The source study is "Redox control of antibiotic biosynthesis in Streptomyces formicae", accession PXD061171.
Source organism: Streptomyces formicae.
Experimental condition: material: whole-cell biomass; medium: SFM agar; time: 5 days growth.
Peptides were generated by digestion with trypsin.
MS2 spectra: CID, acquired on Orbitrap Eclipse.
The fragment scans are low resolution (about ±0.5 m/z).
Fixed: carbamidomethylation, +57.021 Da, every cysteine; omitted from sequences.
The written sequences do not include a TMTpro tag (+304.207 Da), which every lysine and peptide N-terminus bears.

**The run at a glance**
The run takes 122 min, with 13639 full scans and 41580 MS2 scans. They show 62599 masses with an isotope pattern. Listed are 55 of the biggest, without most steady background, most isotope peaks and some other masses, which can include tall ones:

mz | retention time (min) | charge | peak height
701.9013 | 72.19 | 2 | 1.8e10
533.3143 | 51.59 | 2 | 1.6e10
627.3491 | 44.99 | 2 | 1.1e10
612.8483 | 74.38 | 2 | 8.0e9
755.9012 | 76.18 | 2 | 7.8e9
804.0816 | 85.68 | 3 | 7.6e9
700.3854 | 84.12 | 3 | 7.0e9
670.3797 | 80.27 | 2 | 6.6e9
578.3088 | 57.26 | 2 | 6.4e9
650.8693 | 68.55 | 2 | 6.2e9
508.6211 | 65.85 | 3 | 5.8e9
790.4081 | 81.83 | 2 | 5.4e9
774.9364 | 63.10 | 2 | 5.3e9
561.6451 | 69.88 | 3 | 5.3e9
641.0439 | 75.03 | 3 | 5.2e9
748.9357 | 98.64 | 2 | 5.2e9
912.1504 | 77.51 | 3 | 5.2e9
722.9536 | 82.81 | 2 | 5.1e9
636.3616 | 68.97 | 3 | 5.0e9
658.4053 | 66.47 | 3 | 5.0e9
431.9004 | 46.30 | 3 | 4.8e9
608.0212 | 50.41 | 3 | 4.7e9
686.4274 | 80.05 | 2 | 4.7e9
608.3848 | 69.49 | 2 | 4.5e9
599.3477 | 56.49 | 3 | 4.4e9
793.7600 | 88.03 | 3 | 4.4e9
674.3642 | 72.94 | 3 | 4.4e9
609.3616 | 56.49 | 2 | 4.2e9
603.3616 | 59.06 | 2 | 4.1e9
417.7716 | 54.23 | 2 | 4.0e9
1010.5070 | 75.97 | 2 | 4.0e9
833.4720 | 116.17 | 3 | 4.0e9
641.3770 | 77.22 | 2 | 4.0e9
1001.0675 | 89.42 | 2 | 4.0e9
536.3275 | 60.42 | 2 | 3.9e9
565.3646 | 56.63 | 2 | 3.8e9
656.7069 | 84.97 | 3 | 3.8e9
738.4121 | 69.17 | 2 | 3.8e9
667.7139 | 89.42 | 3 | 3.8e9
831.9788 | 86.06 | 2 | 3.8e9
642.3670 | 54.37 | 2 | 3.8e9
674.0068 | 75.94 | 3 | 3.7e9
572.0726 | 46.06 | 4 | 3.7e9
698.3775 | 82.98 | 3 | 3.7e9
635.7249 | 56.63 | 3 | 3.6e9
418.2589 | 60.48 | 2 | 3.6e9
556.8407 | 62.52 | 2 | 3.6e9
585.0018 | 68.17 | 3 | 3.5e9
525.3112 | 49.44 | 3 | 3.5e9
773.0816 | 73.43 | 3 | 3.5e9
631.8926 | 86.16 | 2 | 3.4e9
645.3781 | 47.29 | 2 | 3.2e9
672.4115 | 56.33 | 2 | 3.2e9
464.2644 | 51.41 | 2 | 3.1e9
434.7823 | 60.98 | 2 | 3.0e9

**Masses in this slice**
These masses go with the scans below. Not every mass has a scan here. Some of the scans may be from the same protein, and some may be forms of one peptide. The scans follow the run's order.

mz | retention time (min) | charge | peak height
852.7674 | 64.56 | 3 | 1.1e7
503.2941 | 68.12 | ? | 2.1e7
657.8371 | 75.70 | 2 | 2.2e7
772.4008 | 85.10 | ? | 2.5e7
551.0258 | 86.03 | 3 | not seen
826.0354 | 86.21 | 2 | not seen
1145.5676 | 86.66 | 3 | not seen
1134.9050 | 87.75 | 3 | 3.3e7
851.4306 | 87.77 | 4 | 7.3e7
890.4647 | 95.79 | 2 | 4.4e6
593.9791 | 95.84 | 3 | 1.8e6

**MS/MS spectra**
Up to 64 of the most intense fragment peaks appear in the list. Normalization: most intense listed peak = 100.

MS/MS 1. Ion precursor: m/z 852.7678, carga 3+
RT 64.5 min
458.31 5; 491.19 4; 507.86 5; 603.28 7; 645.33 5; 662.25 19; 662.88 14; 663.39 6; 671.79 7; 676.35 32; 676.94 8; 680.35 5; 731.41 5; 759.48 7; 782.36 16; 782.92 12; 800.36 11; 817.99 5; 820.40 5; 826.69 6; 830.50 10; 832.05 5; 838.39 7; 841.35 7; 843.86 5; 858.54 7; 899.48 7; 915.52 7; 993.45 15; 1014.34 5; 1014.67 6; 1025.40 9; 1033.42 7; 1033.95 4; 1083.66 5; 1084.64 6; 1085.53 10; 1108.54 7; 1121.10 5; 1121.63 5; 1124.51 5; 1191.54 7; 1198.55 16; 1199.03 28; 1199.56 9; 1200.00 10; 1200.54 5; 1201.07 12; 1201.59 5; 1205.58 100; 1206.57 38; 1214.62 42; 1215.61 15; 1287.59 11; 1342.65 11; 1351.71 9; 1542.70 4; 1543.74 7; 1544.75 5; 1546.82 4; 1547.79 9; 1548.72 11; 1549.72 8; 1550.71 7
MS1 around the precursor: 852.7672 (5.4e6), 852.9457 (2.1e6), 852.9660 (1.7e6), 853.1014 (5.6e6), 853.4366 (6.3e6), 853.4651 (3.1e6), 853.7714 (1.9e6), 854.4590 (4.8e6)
Fragment assignments: 993.45 y10+ | 1108.54 y11+ | 1205.58 y12+ | 603.28 y12++ | 1342.65 y13+ | 671.79 y13++ | 1542.70 y15+ | 1033.42 y21++ | 491.19 b1+ | 662.25 b3+ | 858.54 b5+ | 915.52 b6+ | 1014.67 b7+ | 1085.53 b8+ | 1214.62 b9+ | 1351.71 b10+ | 676.35 b10++ | 782.36 b12++ | 1191.54 b21++ | 662.88 y13-H2O++ | 731.41 a4+ | 830.50 y9+ or a5+ | 1206.57 y12+ isotope | 1215.61 b9+ isotope
Sequence: WNGPVGVAEHPDYANGTAAVAR, 0.99
Protein: Phosphoglycerate kinase (pgk, A0A291Q5S5)

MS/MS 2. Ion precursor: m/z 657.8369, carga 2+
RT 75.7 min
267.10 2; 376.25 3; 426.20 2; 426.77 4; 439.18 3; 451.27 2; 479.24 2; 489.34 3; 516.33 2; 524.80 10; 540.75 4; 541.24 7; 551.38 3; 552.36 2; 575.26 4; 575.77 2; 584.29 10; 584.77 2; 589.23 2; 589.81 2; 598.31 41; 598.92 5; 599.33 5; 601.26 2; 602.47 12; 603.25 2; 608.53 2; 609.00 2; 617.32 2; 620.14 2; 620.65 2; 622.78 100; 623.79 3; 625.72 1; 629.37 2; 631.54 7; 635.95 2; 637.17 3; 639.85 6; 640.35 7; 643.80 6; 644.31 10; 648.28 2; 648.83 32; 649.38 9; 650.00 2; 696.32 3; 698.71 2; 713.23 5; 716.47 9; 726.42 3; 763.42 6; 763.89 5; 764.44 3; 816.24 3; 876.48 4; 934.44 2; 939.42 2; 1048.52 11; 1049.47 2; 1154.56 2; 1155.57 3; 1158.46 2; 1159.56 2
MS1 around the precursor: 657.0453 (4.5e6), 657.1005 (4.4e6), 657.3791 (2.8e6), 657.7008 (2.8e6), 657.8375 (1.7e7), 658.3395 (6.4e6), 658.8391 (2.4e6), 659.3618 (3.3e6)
Fragment assignments: 267.10 y2+ | 439.18 y4+ | 713.23 y6+ | 376.25 b1+ | 489.34 b2+ | 602.47 b3+ | 716.47 b4+ | 876.48 b5+ | 1048.52 b7+ | 696.32 y6-NH3+ | 584.29 b3-H2O+ | 648.83 precursor-H2O++ | 1049.47 b7+ isotope
Sequence: ALLNCDGFT, 0.99
Protein: Phosphoglycerate kinase (pgk, A0A291Q5S5)

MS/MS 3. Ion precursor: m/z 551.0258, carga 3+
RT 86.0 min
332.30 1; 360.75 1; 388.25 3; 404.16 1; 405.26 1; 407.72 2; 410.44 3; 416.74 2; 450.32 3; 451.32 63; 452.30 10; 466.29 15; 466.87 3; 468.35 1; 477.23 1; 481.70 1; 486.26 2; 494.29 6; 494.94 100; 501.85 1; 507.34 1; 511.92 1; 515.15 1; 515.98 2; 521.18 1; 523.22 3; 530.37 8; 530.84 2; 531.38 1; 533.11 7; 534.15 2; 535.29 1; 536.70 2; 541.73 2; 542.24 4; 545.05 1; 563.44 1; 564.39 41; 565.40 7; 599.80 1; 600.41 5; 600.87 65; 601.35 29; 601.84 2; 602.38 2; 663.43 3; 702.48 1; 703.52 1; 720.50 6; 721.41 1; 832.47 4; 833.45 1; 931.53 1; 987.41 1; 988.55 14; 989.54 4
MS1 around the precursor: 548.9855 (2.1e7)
Fragment assignments: 451.32 y1+ | 564.39 y2+ | 663.43 y3+ | 720.50 y4+ | 410.44 y5++ | 832.47 b5+ | 416.74 b5++ | 988.55 b7+ | 494.94 b7++ | 600.87 b9++ | 407.72 b5-H2O++ | 452.30 y1+ isotope | 565.40 y2+ isotope | 721.41 y4+ isotope | 833.45 b5+ isotope | 989.54 b7+ isotope
Sequence: LIATEVGVLK, 0.99
Protein: Phosphoglycerate kinase (pgk, A0A291Q5S5)

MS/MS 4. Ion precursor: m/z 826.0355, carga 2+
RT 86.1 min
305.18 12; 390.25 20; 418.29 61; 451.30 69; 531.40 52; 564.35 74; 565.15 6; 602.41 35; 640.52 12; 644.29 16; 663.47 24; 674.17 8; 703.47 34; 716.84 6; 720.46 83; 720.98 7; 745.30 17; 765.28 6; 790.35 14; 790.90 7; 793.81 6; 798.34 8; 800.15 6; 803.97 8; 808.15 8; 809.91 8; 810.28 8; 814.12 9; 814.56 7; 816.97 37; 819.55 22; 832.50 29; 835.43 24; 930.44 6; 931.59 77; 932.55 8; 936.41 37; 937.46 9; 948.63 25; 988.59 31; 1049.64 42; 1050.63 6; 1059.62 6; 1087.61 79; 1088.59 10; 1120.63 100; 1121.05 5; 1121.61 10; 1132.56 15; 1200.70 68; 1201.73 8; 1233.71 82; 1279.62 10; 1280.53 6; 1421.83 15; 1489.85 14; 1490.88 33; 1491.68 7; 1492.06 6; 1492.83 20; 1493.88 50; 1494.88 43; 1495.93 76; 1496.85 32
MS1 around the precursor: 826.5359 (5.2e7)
Same neutral mass as scan 3, at another charge and at about the same time. The peaks in common include scan 3's b5+, b7+, y1+, y2+, y3+ and y4+.
Fragment assignments: 451.30 y1+ | 564.35 y2+ | 663.47 y3+ | 720.46 y4+ | 819.55 y5+ | 948.63 y6+ | 1049.64 y7+ | 1120.63 y8+ | 1233.71 y9+ | 418.29 b1+ | 531.40 b2+ | 602.41 b3+ | 703.47 b4+ | 832.50 b5+ | 931.59 b6+ | 988.59 b7+ | 1087.61 b8+ | 1200.70 b9+ | 930.44 y6-H2O+ | 814.56 b5-H2O+ | 390.25 a1+ | 1059.62 a8+ | 816.97 precursor-H2O++ | 565.15 y2+ isotope | 932.55 b6+ isotope | 1050.63 y7+ isotope | 1088.59 b8+ isotope | 1201.73 b9+ isotope
Sequence: LIATEVGVLK, 0.99
Protein: Phosphoglycerate kinase (pgk, A0A291Q5S5)

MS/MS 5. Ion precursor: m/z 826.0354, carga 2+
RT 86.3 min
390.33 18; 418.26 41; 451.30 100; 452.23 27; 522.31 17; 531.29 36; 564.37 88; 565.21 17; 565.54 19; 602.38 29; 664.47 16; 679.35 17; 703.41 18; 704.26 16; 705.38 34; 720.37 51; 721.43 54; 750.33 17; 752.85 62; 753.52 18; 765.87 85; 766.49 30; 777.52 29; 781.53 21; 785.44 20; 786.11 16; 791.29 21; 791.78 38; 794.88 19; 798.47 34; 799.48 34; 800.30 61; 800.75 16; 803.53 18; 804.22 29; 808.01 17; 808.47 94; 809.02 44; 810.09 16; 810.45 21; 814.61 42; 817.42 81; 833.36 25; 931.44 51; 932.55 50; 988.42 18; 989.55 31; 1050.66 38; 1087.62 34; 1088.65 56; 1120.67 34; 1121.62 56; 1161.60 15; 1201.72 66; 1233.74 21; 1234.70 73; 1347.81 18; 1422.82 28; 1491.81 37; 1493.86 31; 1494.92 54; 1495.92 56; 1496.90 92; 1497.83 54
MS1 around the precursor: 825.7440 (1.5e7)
The same precursor as scan 4 and at about the same time. The peaks in common include scan 4's b4+, b6+, b8+, y1+, y2+, y4+, y8+ and y9+.
Fragment assignments: 451.30 y1+ | 564.37 y2+ | 720.37 y4+ | 1120.67 y8+ | 1233.74 y9+ | 418.26 b1+ | 531.29 b2+ | 602.38 b3+ | 703.41 b4+ | 931.44 b6+ | 1087.62 b8+ | 390.33 a1+ | 452.23 y1+ isotope | 565.21 y2+ isotope
Sequence: LIATEVGVLK, 0.99
Protein: Phosphoglycerate kinase (pgk, A0A291Q5S5)

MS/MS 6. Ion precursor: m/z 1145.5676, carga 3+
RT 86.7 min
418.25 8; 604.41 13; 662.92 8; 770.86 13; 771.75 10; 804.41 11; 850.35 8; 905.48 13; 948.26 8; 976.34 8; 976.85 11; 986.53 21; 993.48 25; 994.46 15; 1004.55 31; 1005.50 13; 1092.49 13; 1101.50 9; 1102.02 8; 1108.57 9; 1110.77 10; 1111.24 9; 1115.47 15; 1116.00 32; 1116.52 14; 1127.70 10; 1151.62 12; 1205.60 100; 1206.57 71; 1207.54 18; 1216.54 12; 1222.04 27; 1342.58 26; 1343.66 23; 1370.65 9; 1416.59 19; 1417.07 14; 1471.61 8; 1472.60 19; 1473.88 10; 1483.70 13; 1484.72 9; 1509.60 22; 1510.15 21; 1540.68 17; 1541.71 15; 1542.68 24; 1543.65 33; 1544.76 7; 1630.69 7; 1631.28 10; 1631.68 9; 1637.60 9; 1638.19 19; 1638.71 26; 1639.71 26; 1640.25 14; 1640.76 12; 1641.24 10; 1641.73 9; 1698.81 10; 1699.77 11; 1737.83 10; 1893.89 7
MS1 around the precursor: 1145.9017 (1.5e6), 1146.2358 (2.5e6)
Against scan 1, this peptide measures about 878.40 Da heavier. The peaks in common include scan 1's y10+, y11+, y12+, y13+ and y15+. Shifted by that mass, divided by the ion's charge: that scan's b3+ to 1540.68 (b11+ here), b10++ to 1116.00 (b18++ here), b12++ to 1222.04 (b20++ here).
Fragment assignments: 993.48 y10+ | 1108.57 y11+ | 1205.60 y12+ | 1342.58 y13+ | 1471.61 y14+ | 1542.68 y15+ | 1698.81 y17+ | 850.35 y17++ | 948.26 y19++ | 1216.54 y23++ | 1416.59 y27++ | 1473.88 y28++ | 418.25 b1+ | 604.41 b3+ | 804.41 b5+ | 905.48 b6+ | 1004.55 b7+ | 1151.62 b8+ | 1483.70 b10+ | 1540.68 b11+ | 1116.00 b18++ | 1222.04 b20++ | 1510.15 b26++ | 1631.28 b29++ | 662.92 y13-H2O++ | 986.53 b7-H2O+ | 976.85 y20++ or y28-H2O+++ | 994.46 y10+ isotope | 1005.50 b7+ isotope | 1206.57 y12+ isotope | 1343.66 y13+ isotope | 1484.72 b10+ isotope | 1541.71 b11+ isotope | 1699.77 y17+ isotope
Sequence: IADAETVFW[Dioxidation]NGPVGVAEHPDYANGTAAVAR, 0.85
Protein: Phosphoglycerate kinase (pgk, A0A291Q5S5)

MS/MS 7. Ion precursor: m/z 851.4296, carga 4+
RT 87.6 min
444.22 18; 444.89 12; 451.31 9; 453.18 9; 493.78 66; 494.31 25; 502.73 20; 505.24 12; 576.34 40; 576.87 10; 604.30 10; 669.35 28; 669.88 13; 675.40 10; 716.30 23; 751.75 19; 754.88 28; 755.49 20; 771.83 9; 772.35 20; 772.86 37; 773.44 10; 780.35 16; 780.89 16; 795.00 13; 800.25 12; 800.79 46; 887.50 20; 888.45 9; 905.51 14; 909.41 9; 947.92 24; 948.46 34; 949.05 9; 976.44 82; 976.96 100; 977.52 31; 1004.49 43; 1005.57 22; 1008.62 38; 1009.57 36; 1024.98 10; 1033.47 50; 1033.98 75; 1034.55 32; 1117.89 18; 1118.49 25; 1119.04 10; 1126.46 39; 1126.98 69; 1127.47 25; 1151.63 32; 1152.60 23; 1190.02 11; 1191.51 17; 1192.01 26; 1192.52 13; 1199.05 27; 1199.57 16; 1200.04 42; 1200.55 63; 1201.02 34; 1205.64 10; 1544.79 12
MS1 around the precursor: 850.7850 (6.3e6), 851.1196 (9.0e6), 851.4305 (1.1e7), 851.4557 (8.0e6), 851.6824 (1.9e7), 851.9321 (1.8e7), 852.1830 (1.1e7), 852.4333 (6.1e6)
Relative to scan 6, the neutral mass is about 31.99 Da lighter. Shared peaks include scan 6's b3+, b6+, b7+, b8+, y12+ and y19++. Shifted by that mass, divided by the ion's charge: scan 6's y23++ to 1200.55.
Fragment assignments: 1205.64 y12+ | 772.35 y15++ | 948.46 y19++ | 976.96 y20++ | 1033.98 y21++ | 1126.98 y22++ | 751.75 y22+++ | 1200.55 y23++ | 800.79 y23+++ | 604.30 b3+ | 675.40 b4+ | 905.51 b6+ | 1004.49 b7+ | 1151.63 b8+ | 887.50 b6-H2O+ | 576.34 a3+ | 888.45 b6-H2O+ isotope | 1005.57 b7+ isotope | 1152.60 b8+ isotope
Sequence: IADAETVFWNGPVGVAEHPDYANGTAAVAR, 0.90
Protein: Phosphoglycerate kinase (pgk, A0A291Q5S5)

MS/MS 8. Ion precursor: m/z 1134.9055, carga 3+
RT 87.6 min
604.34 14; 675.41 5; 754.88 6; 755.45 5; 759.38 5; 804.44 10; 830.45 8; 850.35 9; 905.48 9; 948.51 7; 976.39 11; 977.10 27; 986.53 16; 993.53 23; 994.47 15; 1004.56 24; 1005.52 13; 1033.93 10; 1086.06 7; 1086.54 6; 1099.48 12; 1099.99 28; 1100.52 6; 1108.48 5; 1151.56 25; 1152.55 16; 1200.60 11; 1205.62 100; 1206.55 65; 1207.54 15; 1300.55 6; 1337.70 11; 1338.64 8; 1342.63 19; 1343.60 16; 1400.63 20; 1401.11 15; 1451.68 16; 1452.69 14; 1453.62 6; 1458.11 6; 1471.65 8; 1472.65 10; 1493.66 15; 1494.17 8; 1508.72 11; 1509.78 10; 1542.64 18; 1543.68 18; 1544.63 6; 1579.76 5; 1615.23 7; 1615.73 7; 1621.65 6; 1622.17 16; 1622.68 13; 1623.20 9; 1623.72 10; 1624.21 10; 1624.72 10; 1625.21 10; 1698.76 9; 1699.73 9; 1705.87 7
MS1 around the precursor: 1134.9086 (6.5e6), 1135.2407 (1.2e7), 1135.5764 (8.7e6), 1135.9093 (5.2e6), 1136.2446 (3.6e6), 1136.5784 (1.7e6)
Same neutral mass as scan 7, at another charge and at about the same time. Recurring here: scan 7's b3+, b4+, b6+, b7+, b8+, y12+ and y21++.
Fragment assignments: 759.38 y8+ | 830.45 y9+ | 993.53 y10+ | 1108.48 y11+ | 1205.62 y12+ | 1342.63 y13+ | 1471.65 y14+ | 1542.64 y15+ | 1698.76 y17+ | 850.35 y17++ | 1033.93 y21++ | 1400.63 y27++ | 1493.66 y29++ | 604.34 b3+ | 675.41 b4+ | 804.44 b5+ | 905.48 b6+ | 1004.56 b7+ | 1151.56 b8+ | 1337.70 b9+ | 1451.68 b10+ | 1508.72 b11+ | 754.88 b11++ | 1099.99 b18++ | 1494.17 b26++ | 1579.76 b28++ | 986.53 b7-H2O+ | 976.39 y20++ or y10-NH3+ | 994.47 y10+ isotope | 1005.52 b7+ isotope | 1152.55 b8+ isotope | 1206.55 y12+ isotope | 1338.64 b9+ isotope | 1343.60 y13+ isotope | 1452.69 b10+ isotope | 1509.78 b11+ isotope | 1543.68 y15+ isotope | 1699.73 y17+ isotope
Sequence: IADAETVFWNGPVGVAEHPDYANGTAAVAR, 0.99
Protein: Phosphoglycerate kinase (pgk, A0A291Q5S5)

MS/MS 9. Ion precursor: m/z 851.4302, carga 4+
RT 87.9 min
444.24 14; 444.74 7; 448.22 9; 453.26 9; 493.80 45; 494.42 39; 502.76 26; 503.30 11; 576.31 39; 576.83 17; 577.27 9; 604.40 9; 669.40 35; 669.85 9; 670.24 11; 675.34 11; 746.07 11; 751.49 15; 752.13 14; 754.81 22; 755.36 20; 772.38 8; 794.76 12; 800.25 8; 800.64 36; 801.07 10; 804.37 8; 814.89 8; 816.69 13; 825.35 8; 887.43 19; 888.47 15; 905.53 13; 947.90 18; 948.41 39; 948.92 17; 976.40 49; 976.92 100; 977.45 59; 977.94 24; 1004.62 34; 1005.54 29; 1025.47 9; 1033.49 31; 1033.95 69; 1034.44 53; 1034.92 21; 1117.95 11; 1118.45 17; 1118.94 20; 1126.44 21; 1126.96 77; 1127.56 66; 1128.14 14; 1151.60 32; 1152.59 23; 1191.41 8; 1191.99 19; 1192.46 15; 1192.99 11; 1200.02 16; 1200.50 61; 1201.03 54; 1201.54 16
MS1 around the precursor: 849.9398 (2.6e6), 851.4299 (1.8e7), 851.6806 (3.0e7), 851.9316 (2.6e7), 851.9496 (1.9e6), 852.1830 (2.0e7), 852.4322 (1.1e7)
The same precursor as scan 7 and at about the same time. Recurring here: scan 7's b7+, b8+, y19++, y20++, y21++, y22++, y23++ and y23+++.
Fragment assignments: 948.41 y19++ | 976.92 y20++ | 1033.95 y21++ | 1126.96 y22++ | 1200.50 y23++ | 800.64 y23+++ | 604.40 b3+ | 675.34 b4+ | 804.37 b5+ | 905.53 b6+ | 1004.62 b7+ | 1151.60 b8+ | 887.43 b6-H2O+ | 576.31 a3+ | 1152.59 b8+ isotope
Sequence: IADAETVFWNGPVGVAEHPDYANGTAAVAR, 0.90
Protein: Phosphoglycerate kinase (pgk, A0A291Q5S5)

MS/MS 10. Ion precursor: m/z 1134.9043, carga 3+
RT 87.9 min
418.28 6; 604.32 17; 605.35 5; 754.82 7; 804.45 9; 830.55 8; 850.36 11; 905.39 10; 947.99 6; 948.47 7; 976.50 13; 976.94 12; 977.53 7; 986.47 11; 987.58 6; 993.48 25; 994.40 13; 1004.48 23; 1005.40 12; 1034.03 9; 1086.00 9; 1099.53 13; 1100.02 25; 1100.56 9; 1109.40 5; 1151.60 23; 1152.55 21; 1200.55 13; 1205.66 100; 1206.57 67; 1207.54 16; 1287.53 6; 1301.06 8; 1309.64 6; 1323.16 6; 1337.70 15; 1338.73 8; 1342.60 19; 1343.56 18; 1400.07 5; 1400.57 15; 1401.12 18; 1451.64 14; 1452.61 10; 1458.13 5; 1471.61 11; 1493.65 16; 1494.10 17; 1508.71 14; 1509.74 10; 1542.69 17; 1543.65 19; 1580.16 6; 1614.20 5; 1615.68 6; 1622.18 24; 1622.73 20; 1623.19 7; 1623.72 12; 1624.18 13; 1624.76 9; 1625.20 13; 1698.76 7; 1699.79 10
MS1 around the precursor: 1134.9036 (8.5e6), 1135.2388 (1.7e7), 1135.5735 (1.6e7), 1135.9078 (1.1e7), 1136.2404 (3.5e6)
Same neutral mass as scan 9, at another charge and at about the same time. The peaks in common include that scan's b3+, b5+, b6+, b7+, b8+, y19++, y20++ and y23++.
Fragment assignments: 830.55 y9+ | 993.48 y10+ | 1342.60 y13+ | 1471.61 y14+ | 1542.69 y15+ | 1698.76 y17+ | 850.36 y17++ | 948.47 y19++ | 976.94 y20++ | 1200.55 y23++ | 1400.57 y27++ | 1493.65 y29++ | 418.28 b1+ | 604.32 b3+ | 804.45 b5+ | 905.39 b6+ | 1004.48 b7+ | 1151.60 b8+ | 1337.70 b9+ | 1451.64 b10+ | 1508.71 b11+ | 754.82 b11++ | 1100.02 b18++ | 1287.53 b21++ | 1494.10 b26++ | 986.47 b7-H2O+ | 1309.64 a9+ | 1205.66 b20++ or y12+ | 605.35 b3+ isotope | 987.58 b7-H2O+ isotope | 994.40 y10+ isotope | 1005.40 b7+ isotope | 1152.55 b8+ isotope | 1338.73 b9+ isotope | 1343.56 y13+ isotope | 1452.61 b10+ isotope | 1509.74 b11+ isotope | 1543.65 y15+ isotope
Sequence: IADAETVFWNGPVGVAEHPDYANGTAAVAR, 0.99
Protein: Phosphoglycerate kinase (pgk, A0A291Q5S5)

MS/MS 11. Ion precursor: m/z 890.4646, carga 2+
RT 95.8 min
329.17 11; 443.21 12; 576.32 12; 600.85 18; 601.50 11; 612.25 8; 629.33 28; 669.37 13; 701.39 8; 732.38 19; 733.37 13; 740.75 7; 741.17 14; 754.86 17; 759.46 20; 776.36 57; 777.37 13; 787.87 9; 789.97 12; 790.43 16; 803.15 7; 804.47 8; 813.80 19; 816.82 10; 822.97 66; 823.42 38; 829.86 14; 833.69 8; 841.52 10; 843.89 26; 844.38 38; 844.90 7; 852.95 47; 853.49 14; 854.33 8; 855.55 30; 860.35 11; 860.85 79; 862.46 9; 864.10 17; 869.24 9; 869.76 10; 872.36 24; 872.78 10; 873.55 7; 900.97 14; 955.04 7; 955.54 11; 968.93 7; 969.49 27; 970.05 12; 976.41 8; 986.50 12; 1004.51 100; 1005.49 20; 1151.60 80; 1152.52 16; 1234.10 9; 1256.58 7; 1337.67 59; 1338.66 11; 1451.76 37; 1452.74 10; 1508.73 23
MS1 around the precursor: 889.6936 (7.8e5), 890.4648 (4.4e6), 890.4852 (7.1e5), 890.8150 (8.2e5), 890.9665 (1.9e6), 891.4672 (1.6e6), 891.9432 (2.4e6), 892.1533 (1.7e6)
Against scan 10, the neutral mass is about 1622.78 Da lighter. Shared peaks include that scan's b5+, b7+, b8+, b9+, b10+ and b11+.
Fragment assignments: 329.17 y4+ | 443.21 y5+ | 629.33 y6+ | 776.36 y7+ | 976.41 y9+ | 804.47 b5+ | 1004.51 b7+ | 1151.60 b8+ | 1337.67 b9+ | 1451.76 b10+ | 1508.73 b11+ | 612.25 y6-NH3+ | 986.50 b7-H2O+ | 576.32 a3+ | 777.37 y7+ isotope | 1005.49 b7+ isotope | 1152.52 b8+ isotope | 1338.66 b9+ isotope | 1452.74 b10+ isotope
Sequence: IADAETVFWNGPVG, 0.90
Protein: Phosphoglycerate kinase (pgk, A0A291Q5S5)

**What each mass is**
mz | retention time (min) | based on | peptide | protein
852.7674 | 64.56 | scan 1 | WNGPVGVAEHPDYANGTAAVAR | pgk
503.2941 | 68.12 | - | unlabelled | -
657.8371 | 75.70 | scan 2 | ALLNCDGFT | pgk
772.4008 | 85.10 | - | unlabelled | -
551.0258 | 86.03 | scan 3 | LIATEVGVLK | pgk
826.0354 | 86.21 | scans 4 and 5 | LIATEVGVLK | pgk
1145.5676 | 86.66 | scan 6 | IADAETVFW[Dioxidation]NGPVGVAEHPDYANGTAAVAR | pgk
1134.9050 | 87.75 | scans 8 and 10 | IADAETVFWNGPVGVAEHPDYANGTAAVAR | pgk
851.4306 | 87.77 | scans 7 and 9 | IADAETVFWNGPVGVAEHPDYANGTAAVAR | pgk
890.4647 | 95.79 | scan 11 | IADAETVFWNGPVG | pgk
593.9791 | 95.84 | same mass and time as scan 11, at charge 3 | IADAETVFWNGPVG | pgk

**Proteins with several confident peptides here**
- Scans 1, 2, 3, 4, 5, 6, 7, 8, 9, 10 and 11: 5 peptides of Phosphoglycerate kinase (pgk, A0A291Q5S5). These scans cover residues 175-184 and 317-355 of its 403 residues.